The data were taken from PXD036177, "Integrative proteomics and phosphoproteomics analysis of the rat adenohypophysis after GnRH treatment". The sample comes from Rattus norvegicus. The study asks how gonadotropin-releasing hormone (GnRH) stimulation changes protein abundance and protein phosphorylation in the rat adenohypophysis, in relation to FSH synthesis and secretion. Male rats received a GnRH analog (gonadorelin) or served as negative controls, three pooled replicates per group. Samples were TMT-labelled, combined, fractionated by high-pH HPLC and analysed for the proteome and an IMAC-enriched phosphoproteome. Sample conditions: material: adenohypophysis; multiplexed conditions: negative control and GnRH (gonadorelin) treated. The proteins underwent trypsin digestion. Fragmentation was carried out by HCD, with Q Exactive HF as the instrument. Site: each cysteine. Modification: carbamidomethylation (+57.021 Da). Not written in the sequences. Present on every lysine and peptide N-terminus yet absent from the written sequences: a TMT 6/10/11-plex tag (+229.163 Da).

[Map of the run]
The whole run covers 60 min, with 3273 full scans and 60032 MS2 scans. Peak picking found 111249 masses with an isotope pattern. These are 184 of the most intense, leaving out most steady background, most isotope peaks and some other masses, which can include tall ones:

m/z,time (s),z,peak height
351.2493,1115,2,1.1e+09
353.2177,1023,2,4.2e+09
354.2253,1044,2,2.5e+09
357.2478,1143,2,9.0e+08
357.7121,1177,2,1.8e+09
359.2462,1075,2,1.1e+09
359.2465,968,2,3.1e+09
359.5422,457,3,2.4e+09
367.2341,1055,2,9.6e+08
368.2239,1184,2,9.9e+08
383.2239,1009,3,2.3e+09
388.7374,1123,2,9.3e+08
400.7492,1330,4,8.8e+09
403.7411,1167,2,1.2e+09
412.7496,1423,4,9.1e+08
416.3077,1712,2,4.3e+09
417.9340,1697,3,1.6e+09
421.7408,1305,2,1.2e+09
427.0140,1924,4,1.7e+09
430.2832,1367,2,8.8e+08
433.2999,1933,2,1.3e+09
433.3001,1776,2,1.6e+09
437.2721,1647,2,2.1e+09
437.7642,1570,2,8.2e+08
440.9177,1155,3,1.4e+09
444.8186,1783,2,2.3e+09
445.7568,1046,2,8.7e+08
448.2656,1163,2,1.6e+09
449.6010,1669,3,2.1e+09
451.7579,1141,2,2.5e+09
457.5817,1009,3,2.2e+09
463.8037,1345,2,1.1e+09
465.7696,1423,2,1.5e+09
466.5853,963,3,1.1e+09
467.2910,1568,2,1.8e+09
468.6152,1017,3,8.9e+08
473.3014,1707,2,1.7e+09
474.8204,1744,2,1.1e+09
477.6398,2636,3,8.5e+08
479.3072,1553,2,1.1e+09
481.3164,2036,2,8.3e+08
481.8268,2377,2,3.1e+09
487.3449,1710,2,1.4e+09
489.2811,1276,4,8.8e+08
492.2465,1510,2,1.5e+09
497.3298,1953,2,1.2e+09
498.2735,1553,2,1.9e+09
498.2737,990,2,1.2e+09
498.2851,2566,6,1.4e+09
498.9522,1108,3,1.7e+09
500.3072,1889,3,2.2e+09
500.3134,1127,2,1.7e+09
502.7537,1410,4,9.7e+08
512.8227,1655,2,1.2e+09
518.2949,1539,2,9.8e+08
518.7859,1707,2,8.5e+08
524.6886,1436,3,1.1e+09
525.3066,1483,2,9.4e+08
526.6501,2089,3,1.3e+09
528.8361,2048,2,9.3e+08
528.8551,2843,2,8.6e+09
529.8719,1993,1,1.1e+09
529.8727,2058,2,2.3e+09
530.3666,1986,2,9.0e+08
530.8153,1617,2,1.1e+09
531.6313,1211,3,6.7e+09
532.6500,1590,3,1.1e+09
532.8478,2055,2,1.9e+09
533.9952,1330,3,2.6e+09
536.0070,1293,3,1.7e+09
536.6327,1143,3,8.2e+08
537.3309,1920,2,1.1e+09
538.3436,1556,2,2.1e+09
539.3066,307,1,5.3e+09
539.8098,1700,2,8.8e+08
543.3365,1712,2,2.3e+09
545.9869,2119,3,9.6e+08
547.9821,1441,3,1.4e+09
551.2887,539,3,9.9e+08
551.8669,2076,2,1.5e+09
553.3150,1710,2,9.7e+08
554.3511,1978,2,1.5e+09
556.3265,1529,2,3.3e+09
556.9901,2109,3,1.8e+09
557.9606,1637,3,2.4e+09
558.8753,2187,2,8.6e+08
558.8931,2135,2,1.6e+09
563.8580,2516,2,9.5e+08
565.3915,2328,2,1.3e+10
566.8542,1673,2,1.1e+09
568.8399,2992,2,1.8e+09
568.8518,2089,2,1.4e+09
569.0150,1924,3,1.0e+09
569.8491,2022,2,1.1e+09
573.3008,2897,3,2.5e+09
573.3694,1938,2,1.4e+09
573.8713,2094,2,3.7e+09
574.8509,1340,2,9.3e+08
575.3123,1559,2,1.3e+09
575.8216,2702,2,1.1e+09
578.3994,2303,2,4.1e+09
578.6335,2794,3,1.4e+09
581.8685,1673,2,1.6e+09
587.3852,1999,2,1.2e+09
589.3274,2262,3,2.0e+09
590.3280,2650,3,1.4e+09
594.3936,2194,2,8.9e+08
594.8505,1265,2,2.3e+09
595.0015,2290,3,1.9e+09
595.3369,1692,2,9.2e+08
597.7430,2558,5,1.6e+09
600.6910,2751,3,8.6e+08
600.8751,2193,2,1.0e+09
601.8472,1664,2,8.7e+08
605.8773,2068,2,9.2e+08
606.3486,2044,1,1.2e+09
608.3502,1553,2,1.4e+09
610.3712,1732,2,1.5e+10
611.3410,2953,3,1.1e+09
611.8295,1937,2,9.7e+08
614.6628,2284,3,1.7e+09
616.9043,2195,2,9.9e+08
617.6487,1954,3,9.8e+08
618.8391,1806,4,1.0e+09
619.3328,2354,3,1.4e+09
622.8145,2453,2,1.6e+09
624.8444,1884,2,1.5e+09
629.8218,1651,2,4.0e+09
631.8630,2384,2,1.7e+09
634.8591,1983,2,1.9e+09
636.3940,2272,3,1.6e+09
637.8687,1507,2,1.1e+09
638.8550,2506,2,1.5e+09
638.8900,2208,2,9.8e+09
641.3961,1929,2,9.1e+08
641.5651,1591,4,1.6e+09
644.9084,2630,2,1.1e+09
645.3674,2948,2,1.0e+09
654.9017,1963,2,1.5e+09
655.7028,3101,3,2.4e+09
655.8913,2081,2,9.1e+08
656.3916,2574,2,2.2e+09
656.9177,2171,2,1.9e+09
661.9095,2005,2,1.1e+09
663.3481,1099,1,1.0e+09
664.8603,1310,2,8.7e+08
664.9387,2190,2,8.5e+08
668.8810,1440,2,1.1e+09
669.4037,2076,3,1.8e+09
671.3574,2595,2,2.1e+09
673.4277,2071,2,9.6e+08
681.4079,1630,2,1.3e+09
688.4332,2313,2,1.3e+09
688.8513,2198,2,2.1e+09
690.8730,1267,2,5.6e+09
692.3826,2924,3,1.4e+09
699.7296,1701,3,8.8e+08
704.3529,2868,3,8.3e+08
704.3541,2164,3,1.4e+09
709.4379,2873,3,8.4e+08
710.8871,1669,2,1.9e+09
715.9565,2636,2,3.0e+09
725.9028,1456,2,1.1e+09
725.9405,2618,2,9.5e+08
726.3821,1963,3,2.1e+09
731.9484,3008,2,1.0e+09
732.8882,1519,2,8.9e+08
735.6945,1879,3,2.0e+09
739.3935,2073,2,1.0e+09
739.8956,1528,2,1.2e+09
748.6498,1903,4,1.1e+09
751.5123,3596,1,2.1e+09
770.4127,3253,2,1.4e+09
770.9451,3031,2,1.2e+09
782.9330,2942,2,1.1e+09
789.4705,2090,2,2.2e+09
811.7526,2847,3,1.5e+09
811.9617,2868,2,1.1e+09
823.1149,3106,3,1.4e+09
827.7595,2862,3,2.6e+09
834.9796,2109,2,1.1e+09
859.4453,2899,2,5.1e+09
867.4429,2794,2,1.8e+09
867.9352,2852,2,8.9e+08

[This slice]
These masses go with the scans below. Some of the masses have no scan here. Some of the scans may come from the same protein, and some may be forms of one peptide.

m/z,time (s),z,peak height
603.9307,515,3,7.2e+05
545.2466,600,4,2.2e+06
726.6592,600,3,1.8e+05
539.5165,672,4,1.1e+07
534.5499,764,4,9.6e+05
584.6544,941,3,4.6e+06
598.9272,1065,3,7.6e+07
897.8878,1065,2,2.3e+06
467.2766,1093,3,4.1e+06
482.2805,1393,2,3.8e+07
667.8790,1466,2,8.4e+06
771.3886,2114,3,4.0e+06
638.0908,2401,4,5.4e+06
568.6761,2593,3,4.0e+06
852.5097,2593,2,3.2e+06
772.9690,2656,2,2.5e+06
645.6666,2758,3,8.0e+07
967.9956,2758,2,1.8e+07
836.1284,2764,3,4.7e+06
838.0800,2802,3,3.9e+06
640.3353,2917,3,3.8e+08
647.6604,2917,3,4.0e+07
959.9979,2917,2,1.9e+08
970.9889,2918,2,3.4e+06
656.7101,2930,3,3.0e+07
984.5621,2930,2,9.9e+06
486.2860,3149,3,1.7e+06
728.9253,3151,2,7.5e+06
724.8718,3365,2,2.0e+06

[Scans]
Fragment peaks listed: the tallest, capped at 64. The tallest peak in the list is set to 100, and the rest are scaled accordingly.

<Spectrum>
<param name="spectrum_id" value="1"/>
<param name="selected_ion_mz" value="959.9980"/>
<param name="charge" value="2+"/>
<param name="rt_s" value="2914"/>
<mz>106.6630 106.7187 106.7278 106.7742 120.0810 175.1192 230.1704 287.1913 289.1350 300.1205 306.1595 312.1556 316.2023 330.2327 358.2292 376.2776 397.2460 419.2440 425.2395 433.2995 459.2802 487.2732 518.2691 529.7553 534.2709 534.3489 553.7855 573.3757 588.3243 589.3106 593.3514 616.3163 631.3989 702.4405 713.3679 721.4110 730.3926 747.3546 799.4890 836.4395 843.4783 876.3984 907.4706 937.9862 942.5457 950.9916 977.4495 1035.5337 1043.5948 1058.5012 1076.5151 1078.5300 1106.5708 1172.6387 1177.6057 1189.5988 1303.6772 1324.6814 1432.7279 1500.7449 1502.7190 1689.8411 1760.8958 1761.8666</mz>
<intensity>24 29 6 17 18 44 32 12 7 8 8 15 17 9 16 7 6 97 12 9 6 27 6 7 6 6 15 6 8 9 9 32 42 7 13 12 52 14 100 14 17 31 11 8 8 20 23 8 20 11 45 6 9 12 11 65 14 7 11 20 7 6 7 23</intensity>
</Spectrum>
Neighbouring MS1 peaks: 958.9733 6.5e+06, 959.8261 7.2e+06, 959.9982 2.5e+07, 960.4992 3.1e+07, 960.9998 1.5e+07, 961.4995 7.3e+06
Call: GAEEMETVIPVDIMR (99%)
Identified fragments:
| m/z | ion |
|---|---|
| 175.12 | y1 |
| 306.16 | y2 |
| 419.24 | y3 |
| 534.27 | y4 |
| 730.39 | y6 |
| 843.48 | y7 |
| 942.55 | y8 |
| 1043.59 | y9 |
| 1172.64 | y10 |
| 1303.68 | y11 |
| 1432.73 | y12 |
| 287.19 | b1 |
| 358.23 | b2 |
| 487.27 | b3 |
| 616.32 | b4 |
| 747.35 | b5 |
| 876.40 | b6 |
| 977.45 | b7 |
| 1076.52 | b8 |
| 1189.60 | b9 |
| 1500.74 | b12 |
| 289.14 | y2-NH3 |
| 713.37 | y6-NH3 |
| 1058.50 | b8-H2O |
| 330.23 | a2 |
| 459.28 | a3 |
| 588.32 | a4 |
| 950.99 | parent-H2O(2+) |
| 312.16 | internal PVD |
| 425.24 | internal IPVD |
| 230.17 | cleaved tag |

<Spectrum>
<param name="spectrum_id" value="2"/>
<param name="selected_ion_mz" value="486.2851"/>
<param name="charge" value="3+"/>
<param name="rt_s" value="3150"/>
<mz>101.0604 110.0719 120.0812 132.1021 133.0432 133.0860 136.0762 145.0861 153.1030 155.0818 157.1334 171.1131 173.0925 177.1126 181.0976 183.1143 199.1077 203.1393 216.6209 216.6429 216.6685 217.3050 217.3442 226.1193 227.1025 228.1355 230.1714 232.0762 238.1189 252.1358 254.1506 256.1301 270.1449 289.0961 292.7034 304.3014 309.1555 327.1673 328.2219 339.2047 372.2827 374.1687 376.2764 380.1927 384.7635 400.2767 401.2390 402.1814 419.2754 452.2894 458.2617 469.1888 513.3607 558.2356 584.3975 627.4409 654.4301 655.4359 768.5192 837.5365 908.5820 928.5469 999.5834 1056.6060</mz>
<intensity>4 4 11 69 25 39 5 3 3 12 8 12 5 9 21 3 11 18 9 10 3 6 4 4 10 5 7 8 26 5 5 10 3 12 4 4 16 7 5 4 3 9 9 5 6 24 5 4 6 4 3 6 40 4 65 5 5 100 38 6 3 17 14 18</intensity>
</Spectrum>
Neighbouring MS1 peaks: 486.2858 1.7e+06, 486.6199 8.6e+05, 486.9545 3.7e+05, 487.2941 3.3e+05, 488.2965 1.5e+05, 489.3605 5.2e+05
Call: GLIAAICAGPTAL (99%)
Identified fragments:
| m/z | ion |
|---|---|
| 132.10 | y1 |
| 203.14 | y2 |
| 401.24 | y4 |
| 458.26 | y5 |
| 400.28 | b2 |
| 513.36 | b3 |
| 584.40 | b4 |
| 655.44 | b5 |
| 768.52 | b6 |
| 928.55 | b7 |
| 999.58 | b8 |
| 1056.61 | b9 |
| 372.28 | a2 |
| 627.44 | a5 |
| 155.08 | internal GP |
| 171.11 | internal PT-CO |
| 173.09 | internal TA |
| 181.10 | internal PT-H2O |
| 199.11 | internal PT |
| 226.12 | internal AGP |
| 232.08 | internal CA |
| 238.12 | internal GPT-H2O |
| 252.14 | internal PTA-H2O |
| 256.13 | internal GPT |
| 270.14 | internal PTA |
| 289.10 | internal CAG |
| 327.17 | internal AGPT |
| 402.18 | internal ICAG |
| 133.04 | Imm-C(cam) |
| 230.17 | cleaved tag |

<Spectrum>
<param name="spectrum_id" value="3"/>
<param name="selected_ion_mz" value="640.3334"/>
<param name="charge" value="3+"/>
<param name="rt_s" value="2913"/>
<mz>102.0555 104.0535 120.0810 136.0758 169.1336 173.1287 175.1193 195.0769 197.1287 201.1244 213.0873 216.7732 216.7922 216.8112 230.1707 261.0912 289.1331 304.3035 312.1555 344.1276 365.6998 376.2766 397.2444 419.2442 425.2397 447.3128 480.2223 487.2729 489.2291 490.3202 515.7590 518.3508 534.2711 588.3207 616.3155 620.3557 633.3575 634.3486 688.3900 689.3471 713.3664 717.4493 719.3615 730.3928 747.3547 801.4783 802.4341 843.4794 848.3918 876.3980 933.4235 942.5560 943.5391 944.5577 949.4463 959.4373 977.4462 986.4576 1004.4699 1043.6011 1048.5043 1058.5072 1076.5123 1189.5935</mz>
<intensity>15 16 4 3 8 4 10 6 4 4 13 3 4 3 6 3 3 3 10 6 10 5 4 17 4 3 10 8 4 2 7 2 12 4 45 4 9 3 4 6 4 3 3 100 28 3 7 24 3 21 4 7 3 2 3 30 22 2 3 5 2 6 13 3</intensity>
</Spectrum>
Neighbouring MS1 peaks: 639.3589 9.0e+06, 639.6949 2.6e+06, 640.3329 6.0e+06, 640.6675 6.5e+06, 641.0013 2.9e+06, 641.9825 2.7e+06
Same neutral mass as scan 1, in a different charge state and at about the same time. The peaks in common include scan 1's b8, b9, y1, y3, y4, y6, y7 and y9.
Call: GAEEMETVIPVDIMR (99%)
Identified fragments:
| m/z | ion |
|---|---|
| 175.12 | y1 |
| 419.24 | y3 |
| 534.27 | y4 |
| 730.39 | y6 |
| 365.70 | y6(2+) |
| 843.48 | y7 |
| 1043.60 | y9 |
| 487.27 | b3 |
| 616.32 | b4 |
| 747.35 | b5 |
| 876.40 | b6 |
| 977.45 | b7 |
| 1076.51 | b8 |
| 1189.59 | b9 |
| 289.13 | y2-NH3 |
| 713.37 | y6-NH3 |
| 959.44 | b7-H2O |
| 1058.51 | b8-H2O |
| 588.32 | a4 |
| 719.36 | a5 |
| 949.45 | a7 |
| 169.13 | internal PV-CO |
| 173.13 | internal TV-CO |
| 197.13 | internal PV |
| 201.12 | internal TV |
| 261.09 | internal EM |
| 312.16 | internal PVD |
| 425.24 | internal IPVD |
| 102.06 | Imm-E |
| 104.05 | Imm-M |
| 230.17 | cleaved tag |

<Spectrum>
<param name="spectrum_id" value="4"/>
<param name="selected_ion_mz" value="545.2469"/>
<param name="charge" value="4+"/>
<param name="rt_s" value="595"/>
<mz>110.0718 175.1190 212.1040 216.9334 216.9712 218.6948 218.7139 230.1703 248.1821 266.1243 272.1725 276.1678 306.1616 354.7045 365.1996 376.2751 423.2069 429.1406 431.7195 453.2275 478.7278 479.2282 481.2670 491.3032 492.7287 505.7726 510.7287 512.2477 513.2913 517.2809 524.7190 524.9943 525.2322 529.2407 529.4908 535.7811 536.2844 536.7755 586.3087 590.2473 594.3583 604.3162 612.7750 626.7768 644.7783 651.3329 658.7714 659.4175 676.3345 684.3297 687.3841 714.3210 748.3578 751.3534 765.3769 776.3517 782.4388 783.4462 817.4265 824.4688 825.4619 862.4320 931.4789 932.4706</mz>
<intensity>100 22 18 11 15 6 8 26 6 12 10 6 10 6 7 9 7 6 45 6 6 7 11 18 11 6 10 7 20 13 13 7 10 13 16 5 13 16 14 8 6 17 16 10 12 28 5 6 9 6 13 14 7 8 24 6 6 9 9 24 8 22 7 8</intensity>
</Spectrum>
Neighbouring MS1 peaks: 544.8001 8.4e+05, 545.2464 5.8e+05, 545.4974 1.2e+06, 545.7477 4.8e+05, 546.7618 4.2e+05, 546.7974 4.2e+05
Call: EASSM[Oxidation]HCMHPNCKD (95%)
Identified fragments:
| m/z | ion |
|---|---|
| 491.30 | y2 |
| 651.33 | y3 |
| 765.38 | y4 |
| 862.43 | y5 |
| 431.72 | y5(2+) |
| 714.32 | y9(2+) |
| 517.28 | b3 |
| 604.32 | b4 |
| 751.35 | b5 |
| 524.72 | b7(2+) |
| 590.25 | b8(2+) |
| 658.77 | b9(2+) |
| 748.36 | y4-NH3 |
| 423.21 | y5-NH3(2+) |
| 586.31 | b4-H2O |
| 212.10 | internal PN |
| 429.14 | internal HCM |
| 110.07 | Imm-H |
| 230.17 | cleaved tag |

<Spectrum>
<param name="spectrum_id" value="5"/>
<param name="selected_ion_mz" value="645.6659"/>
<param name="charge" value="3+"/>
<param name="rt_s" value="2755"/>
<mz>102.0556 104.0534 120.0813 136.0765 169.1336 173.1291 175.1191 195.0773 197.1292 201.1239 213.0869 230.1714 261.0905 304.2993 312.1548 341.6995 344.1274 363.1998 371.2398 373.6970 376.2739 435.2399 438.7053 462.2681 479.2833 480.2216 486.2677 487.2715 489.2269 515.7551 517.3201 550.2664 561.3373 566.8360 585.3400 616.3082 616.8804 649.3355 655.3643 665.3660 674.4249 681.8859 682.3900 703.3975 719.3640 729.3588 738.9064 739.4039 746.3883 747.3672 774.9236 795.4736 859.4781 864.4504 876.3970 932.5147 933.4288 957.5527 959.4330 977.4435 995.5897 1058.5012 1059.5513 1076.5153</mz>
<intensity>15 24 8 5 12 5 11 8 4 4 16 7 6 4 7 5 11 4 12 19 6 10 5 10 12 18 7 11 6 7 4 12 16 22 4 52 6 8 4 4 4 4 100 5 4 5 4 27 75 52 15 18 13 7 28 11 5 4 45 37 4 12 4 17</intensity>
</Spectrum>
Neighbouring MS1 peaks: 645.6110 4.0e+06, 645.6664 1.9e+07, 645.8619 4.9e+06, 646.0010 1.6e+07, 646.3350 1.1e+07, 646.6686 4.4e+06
Relative to scan 1, this peptide measures about 15.99 Da heavier. The peaks in common include that scan's b3, b4, b6, b7, b8 and y1. Moved by the same mass: that scan's y3 to 435.24, y4 to 550.27, y6 to 746.39, y7 to 859.48.
Call: GAEEMETVIPVDIM[Oxidation]R (99%)
Identified fragments:
| m/z | ion |
|---|---|
| 175.12 | y1 |
| 435.24 | y3 |
| 550.27 | y4 |
| 649.34 | y5 |
| 746.39 | y6 |
| 373.70 | y6(2+) |
| 859.48 | y7 |
| 487.27 | b3 |
| 616.31 | b4 |
| 876.40 | b6 |
| 977.44 | b7 |
| 1076.52 | b8 |
| 371.24 | y3-CH4SO |
| 486.27 | y4-CH4SO |
| 585.34 | y5-CH4SO |
| 682.39 | y6-CH4SO |
| 729.36 | y6-NH3 |
| 341.70 | y6-CH4SO(2+) |
| 795.47 | y7-CH4SO |
| 995.59 | y9-CH4SO |
| 959.43 | b7-H2O |
| 1058.50 | b8-H2O |
| 169.13 | internal PV-CO |
| 173.13 | internal TV-CO |
| 197.13 | internal PV |
| 201.12 | internal TV |
| 261.09 | internal EM |
| 312.15 | internal PVD |
| 102.06 | Imm-E |
| 104.05 | Imm-M |
| 230.17 | cleaved tag |
Probable co-eluting peptide: KTESIDVMDAVGSNIVVSTR, 4+, precursor 645.61. Ions: y3 363.20, y4 462.27, y5 561.34, y6 674.42, y9 932.51

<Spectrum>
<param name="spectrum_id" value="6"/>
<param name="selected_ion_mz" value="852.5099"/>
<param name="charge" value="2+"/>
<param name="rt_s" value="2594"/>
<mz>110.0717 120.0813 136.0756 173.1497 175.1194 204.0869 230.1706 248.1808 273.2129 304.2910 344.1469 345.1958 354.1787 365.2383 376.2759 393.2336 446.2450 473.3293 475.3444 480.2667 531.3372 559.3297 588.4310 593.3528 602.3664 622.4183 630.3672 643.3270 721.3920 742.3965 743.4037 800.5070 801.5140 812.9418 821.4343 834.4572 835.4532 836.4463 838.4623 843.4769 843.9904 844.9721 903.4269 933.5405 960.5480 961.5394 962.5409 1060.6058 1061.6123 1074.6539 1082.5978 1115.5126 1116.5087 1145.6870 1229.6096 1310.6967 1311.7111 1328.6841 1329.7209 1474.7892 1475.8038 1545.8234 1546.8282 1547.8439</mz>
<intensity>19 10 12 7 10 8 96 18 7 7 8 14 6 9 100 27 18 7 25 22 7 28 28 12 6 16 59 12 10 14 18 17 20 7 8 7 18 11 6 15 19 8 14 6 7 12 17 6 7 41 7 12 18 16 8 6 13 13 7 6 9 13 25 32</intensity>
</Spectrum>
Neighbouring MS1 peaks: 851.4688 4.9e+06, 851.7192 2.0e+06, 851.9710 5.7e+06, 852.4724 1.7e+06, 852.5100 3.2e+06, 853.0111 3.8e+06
Call: DTIAPQQVFVK (99%)
Identified fragments:
| m/z | ion |
|---|---|
| 376.28 | y1 |
| 475.34 | y2 |
| 622.42 | y3 |
| 1074.65 | y7 |
| 1145.69 | y8 |
| 345.20 | b1 |
| 446.25 | b2 |
| 559.33 | b3 |
| 630.37 | b4 |
| 1082.60 | b8 |
| 1311.71 | b10-NH3 |
| 531.34 | a3 |
| 843.99 | parent-NH3(2+) |
| 354.18 | internal PQQ |
| 120.08 | Imm-F |
| 230.17 | cleaved tag |
Probable co-eluting peptide: YSYVCPDLVK, 2+, precursor 851.47. Ions: b2 480.27, y3 588.43, b3 643.33, b4 742.40, y5 800.51

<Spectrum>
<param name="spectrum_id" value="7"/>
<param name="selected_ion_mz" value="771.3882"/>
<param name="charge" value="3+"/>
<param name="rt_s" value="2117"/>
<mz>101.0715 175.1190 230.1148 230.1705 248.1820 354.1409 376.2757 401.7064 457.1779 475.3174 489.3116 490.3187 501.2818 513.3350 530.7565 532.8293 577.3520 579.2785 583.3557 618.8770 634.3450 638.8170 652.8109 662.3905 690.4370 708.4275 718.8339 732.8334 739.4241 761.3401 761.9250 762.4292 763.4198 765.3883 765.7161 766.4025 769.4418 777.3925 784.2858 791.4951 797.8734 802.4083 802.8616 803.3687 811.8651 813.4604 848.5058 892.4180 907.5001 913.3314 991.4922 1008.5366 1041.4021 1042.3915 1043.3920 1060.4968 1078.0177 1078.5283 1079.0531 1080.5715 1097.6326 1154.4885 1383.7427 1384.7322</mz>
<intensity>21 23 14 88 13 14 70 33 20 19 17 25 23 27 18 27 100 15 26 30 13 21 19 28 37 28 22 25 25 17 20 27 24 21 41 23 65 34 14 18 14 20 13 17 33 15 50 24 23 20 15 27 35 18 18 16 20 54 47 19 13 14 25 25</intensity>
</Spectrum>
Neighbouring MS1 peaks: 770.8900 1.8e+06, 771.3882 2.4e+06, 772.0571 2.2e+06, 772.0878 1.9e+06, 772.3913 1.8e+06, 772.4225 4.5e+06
Call: RDWDNSGPFCGTISNK (99%)
Identified fragments:
| m/z | ion |
|---|---|
| 376.28 | y1 |
| 490.32 | y2 |
| 577.35 | y3 |
| 690.44 | y4 |
| 848.51 | y6 |
| 1008.54 | y7 |
| 802.41 | b4 |
| 401.71 | b4(2+) |
| 1060.50 | b7 |
| 530.76 | b7(2+) |
| 579.28 | b8(2+) |
| 652.81 | b9(2+) |
| 732.83 | b10(2+) |
| 761.34 | b11(2+) |
| 811.87 | b12(2+) |
| 802.86 | b12-H2O(2+) |
| 765.39 | parent-H2O(3+) |
| 765.72 | parent-NH3(3+) |
| 230.17 | cleaved tag |
| 803.37 | b12-H2O(2+) M+1 |

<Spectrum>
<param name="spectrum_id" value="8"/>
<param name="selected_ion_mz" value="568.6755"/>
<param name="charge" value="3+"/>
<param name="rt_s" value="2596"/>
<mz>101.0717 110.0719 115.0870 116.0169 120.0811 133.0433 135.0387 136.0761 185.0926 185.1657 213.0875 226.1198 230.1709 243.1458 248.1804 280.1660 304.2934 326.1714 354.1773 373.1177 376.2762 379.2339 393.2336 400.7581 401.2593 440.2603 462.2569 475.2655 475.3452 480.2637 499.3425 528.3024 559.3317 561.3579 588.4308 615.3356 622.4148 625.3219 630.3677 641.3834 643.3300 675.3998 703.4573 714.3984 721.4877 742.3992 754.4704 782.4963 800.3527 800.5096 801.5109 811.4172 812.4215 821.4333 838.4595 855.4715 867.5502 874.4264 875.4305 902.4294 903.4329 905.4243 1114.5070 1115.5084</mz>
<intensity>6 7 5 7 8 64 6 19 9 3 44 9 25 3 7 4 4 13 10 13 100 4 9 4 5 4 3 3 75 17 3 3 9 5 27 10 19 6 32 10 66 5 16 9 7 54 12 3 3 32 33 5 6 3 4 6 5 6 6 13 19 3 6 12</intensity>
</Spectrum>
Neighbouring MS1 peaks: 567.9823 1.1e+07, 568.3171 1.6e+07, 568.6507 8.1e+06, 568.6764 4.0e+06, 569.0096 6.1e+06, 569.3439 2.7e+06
The same neutral mass as scan 6, at another charge and at about the same time. Recurring here: scan 6's b3, b4, y1, y2 and y3.
Call: DTIAPQQVFVK (99%)
Identified fragments:
| m/z | ion |
|---|---|
| 376.28 | y1 |
| 475.35 | y2 |
| 622.41 | y3 |
| 721.49 | y4 |
| 559.33 | b3 |
| 630.37 | b4 |
| 855.47 | b6 |
| 838.46 | b6-NH3 |
| 354.18 | internal PQQ |
| 101.07 | Imm-Q |
| 120.08 | Imm-F |
| 230.17 | cleaved tag |
Probable co-eluting peptide: YSYVCPDLVK, 3+, precursor 567.98. Ions: b2 480.26, y3 588.43, b3 643.33, y4 703.46, b4 742.40, y5 800.51, b5 902.43, b7 1114.51

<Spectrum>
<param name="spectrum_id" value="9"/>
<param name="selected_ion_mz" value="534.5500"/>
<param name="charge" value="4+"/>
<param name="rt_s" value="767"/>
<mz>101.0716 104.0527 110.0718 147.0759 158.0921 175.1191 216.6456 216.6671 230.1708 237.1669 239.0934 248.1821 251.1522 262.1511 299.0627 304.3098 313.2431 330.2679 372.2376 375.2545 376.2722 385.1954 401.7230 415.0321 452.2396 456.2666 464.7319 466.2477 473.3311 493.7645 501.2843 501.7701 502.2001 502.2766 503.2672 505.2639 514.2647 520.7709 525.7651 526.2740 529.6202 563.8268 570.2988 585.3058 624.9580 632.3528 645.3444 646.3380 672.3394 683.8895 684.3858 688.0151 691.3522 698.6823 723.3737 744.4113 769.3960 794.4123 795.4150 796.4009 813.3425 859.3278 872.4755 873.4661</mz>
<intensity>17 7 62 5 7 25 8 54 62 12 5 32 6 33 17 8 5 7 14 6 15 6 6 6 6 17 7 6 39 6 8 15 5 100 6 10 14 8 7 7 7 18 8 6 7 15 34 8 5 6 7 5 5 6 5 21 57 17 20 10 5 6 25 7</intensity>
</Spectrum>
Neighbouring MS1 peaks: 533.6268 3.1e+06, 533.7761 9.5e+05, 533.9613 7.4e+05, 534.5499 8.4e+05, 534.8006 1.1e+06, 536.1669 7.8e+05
Call: AAESGVQHKPSAPQGGR (99%)
Identified fragments:
| m/z | ion |
|---|---|
| 175.12 | y1 |
| 514.26 | y5 |
| 585.31 | y6 |
| 672.34 | y7 |
| 769.40 | y8 |
| 385.20 | y8(2+) |
| 563.83 | y9(2+) |
| 632.35 | y10(2+) |
| 372.24 | b2 |
| 501.28 | b3 |
| 645.34 | b5 |
| 744.41 | b6 |
| 872.48 | b7 |
| 505.26 | b8(2+) |
| 683.89 | b9(2+) |
| 456.27 | b9(3+) |
| 158.09 | y1-NH3 |
| 873.47 | y15-H2O(2+) |
| 570.30 | b4-H2O |
| 101.07 | Imm-Q |
| 110.07 | Imm-H |
| 230.17 | cleaved tag |
| 684.39 | b9(2+) M+1 |

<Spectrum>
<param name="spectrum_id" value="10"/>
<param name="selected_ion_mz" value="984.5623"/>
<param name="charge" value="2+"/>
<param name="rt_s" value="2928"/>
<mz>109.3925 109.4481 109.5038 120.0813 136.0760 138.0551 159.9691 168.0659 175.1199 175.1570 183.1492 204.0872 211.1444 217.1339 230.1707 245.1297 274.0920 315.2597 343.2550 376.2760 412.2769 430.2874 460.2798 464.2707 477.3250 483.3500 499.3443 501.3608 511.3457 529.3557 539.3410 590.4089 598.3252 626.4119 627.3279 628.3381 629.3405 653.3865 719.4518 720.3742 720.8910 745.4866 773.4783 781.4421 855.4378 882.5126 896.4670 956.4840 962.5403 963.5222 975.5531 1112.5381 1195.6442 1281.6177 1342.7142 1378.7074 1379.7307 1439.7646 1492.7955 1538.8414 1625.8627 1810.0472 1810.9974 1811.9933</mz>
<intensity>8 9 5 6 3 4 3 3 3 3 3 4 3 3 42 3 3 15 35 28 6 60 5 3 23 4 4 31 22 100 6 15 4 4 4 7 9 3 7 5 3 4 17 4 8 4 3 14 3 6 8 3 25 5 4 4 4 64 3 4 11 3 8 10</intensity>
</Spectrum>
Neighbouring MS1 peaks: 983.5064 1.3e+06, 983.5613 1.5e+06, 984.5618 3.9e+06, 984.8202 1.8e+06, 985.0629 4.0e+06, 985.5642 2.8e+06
Call: ISVPFPDTYEITK (99%)
Identified fragments:
| m/z | ion |
|---|---|
| 376.28 | y1 |
| 477.33 | y2 |
| 590.41 | y3 |
| 719.45 | y4 |
| 882.51 | y5 |
| 1195.64 | y8 |
| 598.33 | y8(2+) |
| 1342.71 | y9 |
| 1439.76 | y10 |
| 1538.84 | y11 |
| 1625.86 | y12 |
| 343.26 | b1 |
| 430.29 | b2 |
| 529.36 | b3 |
| 626.41 | b4 |
| 773.48 | b5 |
| 1378.71 | b10 |
| 412.28 | b2-H2O |
| 511.35 | b3-H2O |
| 315.26 | a1 |
| 501.36 | a3 |
| 745.49 | a5 |
| 975.55 | parent-H2O(2+) |
| 217.13 | internal PF-CO |
| 245.13 | internal PF |
| 120.08 | Imm-F |
| 136.08 | Imm-Y |
| 230.17 | cleaved tag |

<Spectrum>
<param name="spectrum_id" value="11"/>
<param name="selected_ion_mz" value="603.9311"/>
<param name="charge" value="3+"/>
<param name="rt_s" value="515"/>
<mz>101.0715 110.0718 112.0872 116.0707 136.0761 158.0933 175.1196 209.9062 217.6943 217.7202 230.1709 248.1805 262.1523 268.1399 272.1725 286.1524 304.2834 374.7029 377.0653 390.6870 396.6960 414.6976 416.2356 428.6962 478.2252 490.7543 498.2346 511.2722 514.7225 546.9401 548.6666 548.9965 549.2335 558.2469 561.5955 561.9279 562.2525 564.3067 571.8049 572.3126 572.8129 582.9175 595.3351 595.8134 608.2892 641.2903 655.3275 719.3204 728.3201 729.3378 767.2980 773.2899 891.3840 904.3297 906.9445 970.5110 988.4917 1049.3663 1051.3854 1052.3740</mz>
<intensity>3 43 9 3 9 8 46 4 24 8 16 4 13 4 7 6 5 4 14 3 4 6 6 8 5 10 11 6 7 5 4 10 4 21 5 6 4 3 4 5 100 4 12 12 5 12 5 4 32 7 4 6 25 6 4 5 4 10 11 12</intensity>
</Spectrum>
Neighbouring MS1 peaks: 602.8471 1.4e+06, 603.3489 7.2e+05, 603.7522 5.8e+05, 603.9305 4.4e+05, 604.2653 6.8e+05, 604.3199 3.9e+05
Call: M[Oxidation]M[Oxidation]NGSHYSYSESR (99%)
Identified fragments:
| m/z | ion |
|---|---|
| 175.12 | y1 |
| 262.15 | y2 |
| 478.23 | y4 |
| 641.29 | y5 |
| 728.32 | y6 |
| 891.38 | y7 |
| 514.72 | y8(2+) |
| 558.25 | y9(2+) |
| 158.09 | y1-NH3 |
| 549.23 | y9-H2O(2+) |
| 110.07 | Imm-H |
| 112.09 | Imm-R-NH3 |
| 136.08 | Imm-Y |
| 230.17 | cleaved tag |

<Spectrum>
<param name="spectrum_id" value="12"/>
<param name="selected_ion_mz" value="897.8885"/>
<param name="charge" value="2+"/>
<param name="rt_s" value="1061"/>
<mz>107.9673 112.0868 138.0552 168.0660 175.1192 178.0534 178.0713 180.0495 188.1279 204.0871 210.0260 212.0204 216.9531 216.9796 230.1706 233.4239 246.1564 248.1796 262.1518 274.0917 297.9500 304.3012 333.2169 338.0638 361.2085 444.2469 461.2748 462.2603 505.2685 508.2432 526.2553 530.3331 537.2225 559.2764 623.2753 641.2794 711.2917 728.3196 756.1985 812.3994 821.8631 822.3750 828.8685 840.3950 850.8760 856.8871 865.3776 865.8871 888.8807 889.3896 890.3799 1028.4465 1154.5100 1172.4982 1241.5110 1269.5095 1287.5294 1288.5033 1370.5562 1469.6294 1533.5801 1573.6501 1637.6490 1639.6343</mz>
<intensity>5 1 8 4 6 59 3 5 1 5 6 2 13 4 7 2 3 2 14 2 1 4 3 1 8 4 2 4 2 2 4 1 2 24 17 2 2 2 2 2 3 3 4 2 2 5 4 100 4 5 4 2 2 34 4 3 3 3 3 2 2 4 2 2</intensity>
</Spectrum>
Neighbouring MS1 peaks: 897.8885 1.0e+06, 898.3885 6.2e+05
Compared with scan 11, the neutral mass is about 15.01 Da lighter. Shared peaks include that scan's y1, y2, y5 and y6.
Call: MM[Oxidation]N[Deamidated]GSHYSYSESR (90%)
Identified fragments:
| m/z | ion |
|---|---|
| 175.12 | y1 |
| 262.15 | y2 |
| 641.28 | y5 |
| 728.32 | y6 |
| 1028.45 | y8 |
| 1172.50 | y10 |
| 1287.53 | y11 |
| 361.21 | b1 |
| 508.24 | b2 |
| 623.28 | b3 |
| 711.29 | y6-NH3 |
| 1269.51 | y11-H2O |
| 1370.56 | y12-CH4SO |
| 444.25 | b2-CH4SO |
| 559.28 | b3-CH4SO |
| 1469.63 | b11-CH4SO |
| 333.22 | a1 |
| 865.89 | parent-CH4SO(2+) |
| 888.88 | parent-H2O(2+) |
| 112.09 | Imm-R-NH3 |
| 230.17 | cleaved tag |
| 889.39 | parent-H2O(2+) M+1 |

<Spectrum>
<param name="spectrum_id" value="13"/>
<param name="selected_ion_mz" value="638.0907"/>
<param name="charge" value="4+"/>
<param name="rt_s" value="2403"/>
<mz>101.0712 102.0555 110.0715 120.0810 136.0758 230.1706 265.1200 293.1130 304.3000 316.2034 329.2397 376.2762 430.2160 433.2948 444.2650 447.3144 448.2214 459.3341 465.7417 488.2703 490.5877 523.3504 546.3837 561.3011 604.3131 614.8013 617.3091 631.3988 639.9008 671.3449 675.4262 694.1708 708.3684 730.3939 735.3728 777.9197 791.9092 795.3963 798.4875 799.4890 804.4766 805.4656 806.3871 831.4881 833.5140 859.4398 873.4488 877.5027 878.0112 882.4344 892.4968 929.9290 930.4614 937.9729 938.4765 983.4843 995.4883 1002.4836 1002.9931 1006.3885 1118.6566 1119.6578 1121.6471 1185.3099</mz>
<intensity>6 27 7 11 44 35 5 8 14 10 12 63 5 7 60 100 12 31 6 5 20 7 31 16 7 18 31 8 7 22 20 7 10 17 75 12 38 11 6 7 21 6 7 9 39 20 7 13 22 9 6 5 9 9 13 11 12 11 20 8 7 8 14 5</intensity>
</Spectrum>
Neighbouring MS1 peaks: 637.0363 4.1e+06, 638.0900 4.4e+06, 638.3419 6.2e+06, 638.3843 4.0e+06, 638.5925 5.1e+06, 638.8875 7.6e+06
Call: NAEFDRHEIQIYEEVAK (99%)
Identified fragments:
| m/z | ion |
|---|---|
| 376.28 | y1 |
| 447.31 | y2 |
| 546.38 | y3 |
| 675.43 | y4 |
| 804.48 | y5 |
| 806.39 | b5 |
| 614.80 | b8(2+) |
| 671.34 | b9(2+) |
| 735.37 | b10(2+) |
| 490.59 | b10(3+) |
| 791.91 | b11(2+) |
| 873.45 | b12(2+) |
| 937.97 | b13(2+) |
| 1002.48 | b14(2+) |
| 265.12 | internal YE-CO |
| 293.11 | internal YE |
| 101.07 | Imm-Q |
| 102.06 | Imm-E |
| 110.07 | Imm-H |
| 120.08 | Imm-F |
| 136.08 | Imm-Y |
| 230.17 | cleaved tag |
| 938.48 | b13(2+) M+1 |
| 1002.99 | b14(2+) M+1 |
Probable co-eluting peptide: NSGELEATSSFLESGR, 3+, precursor 638.32. Ions: b3 488.27, y5 561.30, b4 617.31, y6 708.37, b5 730.39, b6 859.44, y8 882.43, y9 983.48

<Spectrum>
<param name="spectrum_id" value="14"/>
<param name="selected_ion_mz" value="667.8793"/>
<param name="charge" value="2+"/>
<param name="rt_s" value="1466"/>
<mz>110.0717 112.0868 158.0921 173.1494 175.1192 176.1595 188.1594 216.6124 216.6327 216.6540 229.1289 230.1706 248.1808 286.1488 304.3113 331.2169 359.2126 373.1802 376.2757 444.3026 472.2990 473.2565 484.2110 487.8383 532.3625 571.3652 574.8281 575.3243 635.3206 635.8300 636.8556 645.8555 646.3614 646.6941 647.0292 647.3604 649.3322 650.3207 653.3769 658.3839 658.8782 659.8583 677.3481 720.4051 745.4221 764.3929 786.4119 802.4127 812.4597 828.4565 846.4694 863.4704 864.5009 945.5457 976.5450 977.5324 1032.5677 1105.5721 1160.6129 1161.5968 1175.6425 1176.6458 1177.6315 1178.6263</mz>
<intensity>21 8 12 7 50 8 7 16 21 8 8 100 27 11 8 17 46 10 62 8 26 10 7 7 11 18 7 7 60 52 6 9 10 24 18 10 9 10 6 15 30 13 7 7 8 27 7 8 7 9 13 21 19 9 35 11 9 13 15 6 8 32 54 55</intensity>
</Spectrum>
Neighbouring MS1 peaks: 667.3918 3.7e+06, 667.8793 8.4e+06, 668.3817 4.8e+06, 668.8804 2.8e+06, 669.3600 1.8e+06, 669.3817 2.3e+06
Call: ELVSSTVSGAR (99%)
Identified fragments:
| m/z | ion |
|---|---|
| 175.12 | y1 |
| 677.35 | y7 |
| 764.39 | y8 |
| 863.47 | y9 |
| 976.55 | y10 |
| 359.21 | b1 |
| 472.30 | b2 |
| 571.37 | b3 |
| 745.42 | b5 |
| 846.47 | b6 |
| 945.55 | b7 |
| 1032.57 | b8 |
| 1160.61 | b10 |
| 158.09 | y1-NH3 |
| 229.13 | y2-NH3 |
| 286.15 | y3-NH3 |
| 373.18 | y4-NH3 |
| 828.46 | b6-H2O |
| 331.22 | a1 |
| 444.30 | a2 |
| 658.88 | parent-H2O(2+) |
| 112.09 | Imm-R-NH3 |
| 230.17 | cleaved tag |

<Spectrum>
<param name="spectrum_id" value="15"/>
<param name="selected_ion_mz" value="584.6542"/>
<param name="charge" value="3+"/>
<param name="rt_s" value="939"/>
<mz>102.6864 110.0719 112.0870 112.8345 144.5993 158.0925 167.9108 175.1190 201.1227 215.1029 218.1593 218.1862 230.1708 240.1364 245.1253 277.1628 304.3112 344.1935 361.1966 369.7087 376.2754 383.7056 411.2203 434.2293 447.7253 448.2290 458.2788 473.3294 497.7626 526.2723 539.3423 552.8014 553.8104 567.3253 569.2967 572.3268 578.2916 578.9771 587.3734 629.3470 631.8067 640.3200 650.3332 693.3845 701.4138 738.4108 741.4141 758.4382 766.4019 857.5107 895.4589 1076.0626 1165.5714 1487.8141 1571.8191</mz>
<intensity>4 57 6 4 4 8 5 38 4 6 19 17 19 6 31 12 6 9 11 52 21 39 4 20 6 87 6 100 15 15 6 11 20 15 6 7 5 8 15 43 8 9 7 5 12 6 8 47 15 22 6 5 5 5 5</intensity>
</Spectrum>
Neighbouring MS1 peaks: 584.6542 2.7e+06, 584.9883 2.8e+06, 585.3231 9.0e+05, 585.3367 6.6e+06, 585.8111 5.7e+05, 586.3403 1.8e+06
Call: EVNGHEVGNNPK (99%)
Identified fragments:
| m/z | ion |
|---|---|
| 376.28 | y1 |
| 473.33 | y2 |
| 587.37 | y3 |
| 701.41 | y4 |
| 758.44 | y5 |
| 857.51 | y6 |
| 458.28 | b2 |
| 572.33 | b3 |
| 629.35 | b4 |
| 766.40 | b5 |
| 383.71 | b5(2+) |
| 895.46 | b6 |
| 448.23 | b6(2+) |
| 497.76 | b7(2+) |
| 526.27 | b8(2+) |
| 1165.57 | b9 |
| 640.32 | b10(2+) |
| 741.41 | y5-NH3 |
| 631.81 | b10-NH3(2+) |
| 738.41 | a5 |
| 578.98 | parent-NH3(3+) |
| 110.07 | Imm-H |
| 230.17 | cleaved tag |

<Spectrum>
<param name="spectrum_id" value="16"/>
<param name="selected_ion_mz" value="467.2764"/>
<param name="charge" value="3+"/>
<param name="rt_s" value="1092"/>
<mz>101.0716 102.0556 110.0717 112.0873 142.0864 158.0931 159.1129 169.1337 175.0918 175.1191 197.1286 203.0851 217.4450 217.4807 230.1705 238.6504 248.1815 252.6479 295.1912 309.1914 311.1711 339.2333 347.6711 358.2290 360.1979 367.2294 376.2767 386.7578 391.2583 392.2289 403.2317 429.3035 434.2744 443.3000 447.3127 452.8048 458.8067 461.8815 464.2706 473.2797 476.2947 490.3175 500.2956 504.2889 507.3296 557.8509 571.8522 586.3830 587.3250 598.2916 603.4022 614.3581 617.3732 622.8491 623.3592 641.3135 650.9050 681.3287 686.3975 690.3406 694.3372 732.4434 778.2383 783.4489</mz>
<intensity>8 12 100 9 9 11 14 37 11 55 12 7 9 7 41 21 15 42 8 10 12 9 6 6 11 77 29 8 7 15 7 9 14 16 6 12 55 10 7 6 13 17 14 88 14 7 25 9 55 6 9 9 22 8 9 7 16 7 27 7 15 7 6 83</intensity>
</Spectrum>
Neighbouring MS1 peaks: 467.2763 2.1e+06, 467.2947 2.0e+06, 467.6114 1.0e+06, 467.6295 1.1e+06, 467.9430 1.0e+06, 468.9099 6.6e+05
Call: HHLPVNINAR (99%)
Identified fragments:
| m/z | ion |
|---|---|
| 175.12 | y1 |
| 360.20 | y3 |
| 473.28 | y4 |
| 587.33 | y5 |
| 686.40 | y6 |
| 783.45 | y7 |
| 392.23 | y7(2+) |
| 367.23 | b1 |
| 504.29 | b2 |
| 252.65 | b2(2+) |
| 617.37 | b3 |
| 309.19 | b3(2+) |
| 464.27 | b6(2+) |
| 158.09 | y1-NH3 |
| 339.23 | a1 |
| 476.29 | a2 |
| 169.13 | internal PV-CO |
| 197.13 | internal PV |
| 311.17 | internal PVN |
| 110.07 | Imm-H |
| 112.09 | Imm-R-NH3 |
| 230.17 | cleaved tag |

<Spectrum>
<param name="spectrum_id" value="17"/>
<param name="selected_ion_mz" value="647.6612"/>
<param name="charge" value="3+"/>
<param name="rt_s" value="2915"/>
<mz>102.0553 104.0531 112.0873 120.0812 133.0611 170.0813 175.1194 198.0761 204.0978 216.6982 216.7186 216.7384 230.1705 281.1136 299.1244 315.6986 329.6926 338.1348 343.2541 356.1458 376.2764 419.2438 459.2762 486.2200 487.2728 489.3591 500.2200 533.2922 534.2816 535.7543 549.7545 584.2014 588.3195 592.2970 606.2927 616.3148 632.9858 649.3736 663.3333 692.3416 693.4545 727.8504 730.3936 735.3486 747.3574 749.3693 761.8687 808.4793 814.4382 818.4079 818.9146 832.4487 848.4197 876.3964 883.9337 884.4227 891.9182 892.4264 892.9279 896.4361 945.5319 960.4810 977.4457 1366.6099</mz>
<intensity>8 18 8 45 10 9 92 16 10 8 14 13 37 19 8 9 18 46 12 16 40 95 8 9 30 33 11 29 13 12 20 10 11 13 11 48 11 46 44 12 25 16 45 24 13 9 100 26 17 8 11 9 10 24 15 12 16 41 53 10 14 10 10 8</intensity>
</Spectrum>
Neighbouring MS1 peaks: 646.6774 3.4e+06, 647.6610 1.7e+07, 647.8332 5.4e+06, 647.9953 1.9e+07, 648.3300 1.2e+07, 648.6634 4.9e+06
Call: unknown

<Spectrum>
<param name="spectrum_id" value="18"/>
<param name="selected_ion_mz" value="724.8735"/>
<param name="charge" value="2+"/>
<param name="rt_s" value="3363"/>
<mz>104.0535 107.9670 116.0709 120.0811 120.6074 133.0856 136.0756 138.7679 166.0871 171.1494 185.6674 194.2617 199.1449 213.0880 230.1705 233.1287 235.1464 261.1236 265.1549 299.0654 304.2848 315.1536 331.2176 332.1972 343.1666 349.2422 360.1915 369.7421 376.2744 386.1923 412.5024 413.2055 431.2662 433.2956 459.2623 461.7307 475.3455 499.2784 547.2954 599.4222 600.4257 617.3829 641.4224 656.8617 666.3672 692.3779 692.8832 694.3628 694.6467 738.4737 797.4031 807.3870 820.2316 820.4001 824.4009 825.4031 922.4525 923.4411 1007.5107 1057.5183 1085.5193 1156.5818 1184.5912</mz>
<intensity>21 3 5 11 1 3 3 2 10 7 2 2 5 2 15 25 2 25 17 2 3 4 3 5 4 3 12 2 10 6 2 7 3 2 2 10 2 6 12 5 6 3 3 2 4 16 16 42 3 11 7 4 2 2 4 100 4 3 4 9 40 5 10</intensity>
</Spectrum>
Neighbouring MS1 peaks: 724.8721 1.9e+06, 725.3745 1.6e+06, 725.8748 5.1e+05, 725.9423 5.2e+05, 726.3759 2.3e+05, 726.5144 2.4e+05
Call: TSEFMPYVVF (99%)
Identified fragments:
| m/z | ion |
|---|---|
| 166.09 | y1 |
| 265.15 | y2 |
| 331.22 | b1 |
| 547.30 | b3 |
| 694.36 | b4 |
| 825.40 | b5 |
| 922.45 | b6 |
| 1085.52 | b7 |
| 1184.59 | b8 |
| 807.39 | b5-H2O |
| 666.37 | a4 |
| 797.40 | a5 |
| 1057.52 | a7 |
| 171.15 | internal VV-CO |
| 199.14 | internal VV |
| 233.13 | internal PY-CO |
| 261.12 | internal PY |
| 360.19 | internal PYV |
| 459.26 | internal PYVV |
| 104.05 | Imm-M |
| 120.08 | Imm-F |
| 136.08 | Imm-Y |
| 230.17 | cleaved tag |

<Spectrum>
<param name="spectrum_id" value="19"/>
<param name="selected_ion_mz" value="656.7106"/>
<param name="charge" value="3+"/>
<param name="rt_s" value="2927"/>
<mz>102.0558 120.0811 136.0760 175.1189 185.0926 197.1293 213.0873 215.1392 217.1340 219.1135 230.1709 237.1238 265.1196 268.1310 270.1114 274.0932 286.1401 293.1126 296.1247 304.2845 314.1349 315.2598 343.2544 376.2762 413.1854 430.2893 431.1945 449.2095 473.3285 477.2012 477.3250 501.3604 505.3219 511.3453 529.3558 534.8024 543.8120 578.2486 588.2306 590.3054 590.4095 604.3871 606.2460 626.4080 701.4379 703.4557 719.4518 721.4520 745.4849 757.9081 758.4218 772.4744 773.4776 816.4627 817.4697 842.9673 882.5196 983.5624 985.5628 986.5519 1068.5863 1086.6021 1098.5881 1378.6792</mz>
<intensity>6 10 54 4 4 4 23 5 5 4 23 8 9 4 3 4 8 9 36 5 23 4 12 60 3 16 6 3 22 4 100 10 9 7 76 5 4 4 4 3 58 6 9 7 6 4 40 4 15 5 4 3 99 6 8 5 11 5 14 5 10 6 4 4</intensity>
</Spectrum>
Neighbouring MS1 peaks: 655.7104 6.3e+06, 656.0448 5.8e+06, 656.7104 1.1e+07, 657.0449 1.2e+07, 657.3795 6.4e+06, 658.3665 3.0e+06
Same neutral mass as scan 10, in a different charge state and at about the same time. Shared peaks include scan 10's b3, b4, b5, y1, y2, y3, y4 and y5.
Call: ISVPFPDTYEITK (99%)
Identified fragments:
| m/z | ion |
|---|---|
| 376.28 | y1 |
| 477.33 | y2 |
| 590.41 | y3 |
| 719.45 | y4 |
| 882.52 | y5 |
| 983.56 | y6 |
| 1098.59 | y7 |
| 343.25 | b1 |
| 430.29 | b2 |
| 529.36 | b3 |
| 626.41 | b4 |
| 773.48 | b5 |
| 985.56 | b7 |
| 1086.60 | b8 |
| 701.44 | y4-H2O |
| 511.35 | b3-H2O |
| 1068.59 | b8-H2O |
| 315.26 | a1 |
| 501.36 | a3 |
| 745.48 | a5 |
| 185.09 | internal PD-CO |
| 197.13 | internal VP |
| 213.09 | internal PD |
| 215.14 | internal IT |
| 237.12 | internal TY-CO |
| 265.12 | internal TY |
| 293.11 | internal YE |
| 296.12 | internal PDT-H2O |
| 314.13 | internal PDT |
| 477.20 | internal PDTY |
| 606.25 | internal PDTYE |
| 102.06 | Imm-E |
| 120.08 | Imm-F |
| 136.08 | Imm-Y |
| 230.17 | cleaved tag |

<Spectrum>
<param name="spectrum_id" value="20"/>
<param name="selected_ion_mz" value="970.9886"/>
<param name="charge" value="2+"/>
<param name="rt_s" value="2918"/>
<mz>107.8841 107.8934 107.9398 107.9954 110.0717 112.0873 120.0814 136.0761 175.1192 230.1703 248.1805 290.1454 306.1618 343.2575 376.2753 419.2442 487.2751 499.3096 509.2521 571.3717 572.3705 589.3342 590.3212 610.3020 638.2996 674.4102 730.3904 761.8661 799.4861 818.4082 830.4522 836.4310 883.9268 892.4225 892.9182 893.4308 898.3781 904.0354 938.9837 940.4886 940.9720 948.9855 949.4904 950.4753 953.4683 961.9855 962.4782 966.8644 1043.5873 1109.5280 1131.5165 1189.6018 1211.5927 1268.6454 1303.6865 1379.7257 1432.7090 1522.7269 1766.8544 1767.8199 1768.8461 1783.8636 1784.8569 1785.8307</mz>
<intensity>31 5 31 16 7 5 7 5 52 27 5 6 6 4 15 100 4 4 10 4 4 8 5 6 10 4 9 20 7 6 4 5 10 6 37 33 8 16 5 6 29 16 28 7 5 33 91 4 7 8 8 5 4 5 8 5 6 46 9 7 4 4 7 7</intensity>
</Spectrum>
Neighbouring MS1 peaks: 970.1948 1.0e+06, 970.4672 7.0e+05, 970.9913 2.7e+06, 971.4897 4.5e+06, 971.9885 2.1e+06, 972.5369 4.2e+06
Relative to scan 1, this peptide measures about 21.98 Da heavier. Shared peaks include scan 1's y1, y2, y3, y6, y9, y11 and y12. Moved by the same mass: scan 1's b3 to 509.25, b4 to 638.30, b6 to 898.38, b9 to 1211.59, b12 to 1522.73.
Call: GAEEMETVIPVDIMR + a sodium ion in place of a proton (+21.982 Da) (site open) (90%)
Identified fragments:
| m/z | ion |
|---|---|
| 175.12 | y1 |
| 306.16 | y2 |
| 419.24 | y3 |
| 730.39 | y6 |
| 1043.59 | y9 |
| 1303.69 | y11 |
| 1432.71 | y12 |
| 509.25 | b3 |
| 638.30 | b4 |
| 898.38 | b6 |
| 1211.59 | b9 |
| 1522.73 | b12 |
| 1766.85 | b14 |
| 610.30 | a4 |
| 961.99 | parent-H2O(2+) |
| 962.48 | parent-NH3(2+) |
| 112.09 | Imm-R-NH3 |
| 230.17 | cleaved tag |

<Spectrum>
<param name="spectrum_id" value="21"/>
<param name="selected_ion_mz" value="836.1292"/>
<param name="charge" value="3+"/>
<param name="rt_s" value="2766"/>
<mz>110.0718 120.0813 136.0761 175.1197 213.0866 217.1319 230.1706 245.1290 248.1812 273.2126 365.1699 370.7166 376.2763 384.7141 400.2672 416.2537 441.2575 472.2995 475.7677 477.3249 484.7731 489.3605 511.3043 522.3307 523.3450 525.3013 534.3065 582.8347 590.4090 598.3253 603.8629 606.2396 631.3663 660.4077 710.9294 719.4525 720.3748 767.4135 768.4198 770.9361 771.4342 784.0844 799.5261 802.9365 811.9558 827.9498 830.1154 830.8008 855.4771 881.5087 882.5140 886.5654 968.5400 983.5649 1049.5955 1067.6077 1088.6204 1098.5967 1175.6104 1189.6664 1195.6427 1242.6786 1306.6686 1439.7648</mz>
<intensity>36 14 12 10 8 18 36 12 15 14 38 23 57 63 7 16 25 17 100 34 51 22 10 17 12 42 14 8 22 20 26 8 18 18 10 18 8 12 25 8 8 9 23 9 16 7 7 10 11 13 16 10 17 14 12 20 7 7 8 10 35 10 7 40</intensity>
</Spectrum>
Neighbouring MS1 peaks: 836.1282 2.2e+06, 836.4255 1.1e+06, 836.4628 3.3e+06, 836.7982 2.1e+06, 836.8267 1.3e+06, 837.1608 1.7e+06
Compared with scan 10, the neutral mass is about 538.26 Da heavier. The peaks in common include that scan's y1, y2, y3, y4, y5, y8, y8(2+) and y10. Shifted by that mass: that scan's b1 to 881.51 (b7 here), b2 to 968.54 (b8 here), b3 to 1067.61 (b9 here).
Call: VTGSGHISVPFPDTYEITK (99%)
Identified fragments:
| m/z | ion |
|---|---|
| 376.28 | y1 |
| 477.32 | y2 |
| 590.41 | y3 |
| 719.45 | y4 |
| 882.51 | y5 |
| 983.56 | y6 |
| 1098.60 | y7 |
| 1195.64 | y8 |
| 598.33 | y8(2+) |
| 1439.76 | y10 |
| 631.37 | b5 |
| 768.42 | b6 |
| 384.71 | b6(2+) |
| 881.51 | b7 |
| 441.26 | b7(2+) |
| 968.54 | b8 |
| 484.77 | b8(2+) |
| 1067.61 | b9 |
| 534.31 | b9(2+) |
| 582.83 | b10(2+) |
| 475.77 | b8-H2O(2+) |
| 1049.60 | b9-H2O |
| 525.30 | b9-H2O(2+) |
| 830.12 | parent-H2O(3+) |
| 213.09 | internal PD |
| 217.13 | internal PF-CO |
| 245.13 | internal PF |
| 606.24 | internal PDTYE |
| 110.07 | Imm-H |
| 120.08 | Imm-F |
| 136.08 | Imm-Y |
| 230.17 | cleaved tag |

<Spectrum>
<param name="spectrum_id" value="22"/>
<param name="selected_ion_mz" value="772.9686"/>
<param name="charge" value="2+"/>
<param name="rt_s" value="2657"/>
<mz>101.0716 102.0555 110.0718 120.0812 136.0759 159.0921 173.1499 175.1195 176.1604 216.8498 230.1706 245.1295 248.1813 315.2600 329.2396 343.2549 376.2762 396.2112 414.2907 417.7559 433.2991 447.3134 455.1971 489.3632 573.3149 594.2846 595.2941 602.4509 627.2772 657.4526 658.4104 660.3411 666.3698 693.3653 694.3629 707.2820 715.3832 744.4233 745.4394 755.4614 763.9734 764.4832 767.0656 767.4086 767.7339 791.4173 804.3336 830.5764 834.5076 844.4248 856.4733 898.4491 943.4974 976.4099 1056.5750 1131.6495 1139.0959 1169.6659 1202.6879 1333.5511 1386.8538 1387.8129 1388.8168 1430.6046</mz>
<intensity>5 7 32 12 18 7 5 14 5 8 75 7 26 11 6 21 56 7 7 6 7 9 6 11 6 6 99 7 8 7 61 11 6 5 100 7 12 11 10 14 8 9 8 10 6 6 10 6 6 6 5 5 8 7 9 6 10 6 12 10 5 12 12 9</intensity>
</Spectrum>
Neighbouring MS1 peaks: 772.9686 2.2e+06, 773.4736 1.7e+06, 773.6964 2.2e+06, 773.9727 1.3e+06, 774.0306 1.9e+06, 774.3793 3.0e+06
Call: IAGEDEVLLK (99%)
Identified fragments:
| m/z | ion |
|---|---|
| 376.28 | y1 |
| 489.36 | y2 |
| 602.45 | y3 |
| 1131.65 | y8 |
| 1202.69 | y9 |
| 343.25 | b1 |
| 414.29 | b2 |
| 715.38 | b5 |
| 844.42 | b6 |
| 943.50 | b7 |
| 1056.58 | b8 |
| 1169.67 | b9 |
| 315.26 | a1 |
| 763.97 | parent-H2O(2+) |
| 102.06 | Imm-E |
| 230.17 | cleaved tag |

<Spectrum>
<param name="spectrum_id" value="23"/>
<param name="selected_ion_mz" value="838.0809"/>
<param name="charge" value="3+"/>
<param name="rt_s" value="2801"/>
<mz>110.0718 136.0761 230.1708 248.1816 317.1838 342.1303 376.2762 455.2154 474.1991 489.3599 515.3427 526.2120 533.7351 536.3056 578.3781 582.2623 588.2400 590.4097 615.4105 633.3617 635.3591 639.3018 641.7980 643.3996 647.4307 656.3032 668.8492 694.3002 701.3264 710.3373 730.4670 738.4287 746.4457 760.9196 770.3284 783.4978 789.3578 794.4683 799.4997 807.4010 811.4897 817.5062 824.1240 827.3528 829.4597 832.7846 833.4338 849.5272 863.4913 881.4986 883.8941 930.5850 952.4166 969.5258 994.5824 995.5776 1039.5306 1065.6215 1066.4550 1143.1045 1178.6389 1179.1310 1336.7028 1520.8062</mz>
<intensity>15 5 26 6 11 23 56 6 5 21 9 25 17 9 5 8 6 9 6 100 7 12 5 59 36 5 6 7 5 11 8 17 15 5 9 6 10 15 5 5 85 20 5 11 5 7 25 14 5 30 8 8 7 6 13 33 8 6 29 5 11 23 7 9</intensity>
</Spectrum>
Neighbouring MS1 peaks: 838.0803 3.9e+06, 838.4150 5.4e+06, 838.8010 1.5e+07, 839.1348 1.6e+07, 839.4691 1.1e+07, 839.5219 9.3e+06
Call: CHFDYNPFNDNLIPCK (99%)
Identified fragments:
| m/z | ion |
|---|---|
| 376.28 | y1 |
| 536.31 | y2 |
| 633.36 | y3 |
| 317.18 | y3(2+) |
| 746.45 | y4 |
| 789.36 | b4 |
| 952.42 | b5 |
| 1066.46 | b6 |
| 533.74 | b6(2+) |
| 582.26 | b7(2+) |
| 770.33 | b10(2+) |
| 827.35 | b11(2+) |
| 883.89 | b12(2+) |
| 474.20 | internal PFND |
| 588.24 | internal PFNDN |
| 701.33 | internal PFNDNL |
| 110.07 | Imm-H |
| 136.08 | Imm-Y |
| 230.17 | cleaved tag |

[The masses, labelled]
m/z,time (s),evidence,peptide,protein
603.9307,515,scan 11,M[Oxidation]M[Oxidation]NGSHYSYSESR,Park7
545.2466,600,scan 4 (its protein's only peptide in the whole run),EASSM[Oxidation]HCMHPNCKD,"Prostaglandin E synthase 2 (Predicted), isoform CRA_a (A6JU63) (rests on one peptide)"
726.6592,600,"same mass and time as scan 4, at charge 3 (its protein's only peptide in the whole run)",EASSM[Oxidation]HCMHPNCKD,"Prostaglandin E synthase 2 (Predicted), isoform CRA_a (A6JU63) (rests on one peptide)"
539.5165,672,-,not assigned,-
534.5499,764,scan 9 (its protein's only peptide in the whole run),AAESGVQHKPSAPQGGR,Rab14 (rests on one peptide)
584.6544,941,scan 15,EVNGHEVGNNPK,Pals2
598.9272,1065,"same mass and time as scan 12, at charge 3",MM[Oxidation]N[Deamidated]GSHYSYSESR,Park7
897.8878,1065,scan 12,MM[Oxidation]N[Deamidated]GSHYSYSESR,Park7
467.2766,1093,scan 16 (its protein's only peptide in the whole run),HHLPVNINAR,Sowahc (rests on one peptide)
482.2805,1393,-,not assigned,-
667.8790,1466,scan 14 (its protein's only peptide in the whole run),ELVSSTVSGAR,Perilipin (A0A8I5ZWT7) (rests on one peptide)
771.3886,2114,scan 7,RDWDNSGPFCGTISNK,Pals2
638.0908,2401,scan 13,NAEFDRHEIQIYEEVAK,Pals2
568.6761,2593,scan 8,DTIAPQQVFVK,Pals2
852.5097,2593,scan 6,DTIAPQQVFVK,Pals2
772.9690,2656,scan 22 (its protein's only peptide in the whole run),IAGEDEVLLK,Abcc3 (rests on one peptide)
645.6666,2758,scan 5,GAEEMETVIPVDIM[Oxidation]R,Park7
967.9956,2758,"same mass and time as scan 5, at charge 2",GAEEMETVIPVDIM[Oxidation]R,Park7
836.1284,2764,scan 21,VTGSGHISVPFPDTYEITK,Spcs3
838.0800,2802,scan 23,CHFDYNPFNDNLIPCK,Pals2
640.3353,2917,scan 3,GAEEMETVIPVDIMR,Park7
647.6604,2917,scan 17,not assigned,-
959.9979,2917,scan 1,GAEEMETVIPVDIMR,Park7
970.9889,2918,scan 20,GAEEMETVIPVDIMR with a sodium ion in place of a proton (+21.982 Da) (unlocalised),Park7
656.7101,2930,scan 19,ISVPFPDTYEITK,Spcs3
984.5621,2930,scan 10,ISVPFPDTYEITK,Spcs3
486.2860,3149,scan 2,GLIAAICAGPTAL,Park7
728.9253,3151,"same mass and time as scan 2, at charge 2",GLIAAICAGPTAL,Park7
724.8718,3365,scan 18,TSEFMPYVVF,Pals2

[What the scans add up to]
- Scans 1, 2, 3, 5, 11, 12 and 20: 3 peptides of Parkinson disease protein 7 homolog (Park7, O88767). These scans cover residues 13-27, 100-112 and 133-145 of its 189 residues.
- Scans 6, 7, 8, 13, 15, 18 and 23: 6 peptides of Protein associated with LIN7 2, MAGUK p55 family member (Pals2, B5DFE0). These scans cover residues 203-214, 237-263, 315-330, 342-358 and 472-481 of its 566 residues.
- Scans 10, 19 and 21: 2 peptides of Signal peptidase complex subunit 3 (Spcs3, D3ZF12). These scans cover residues 163-181 of its 183 residues.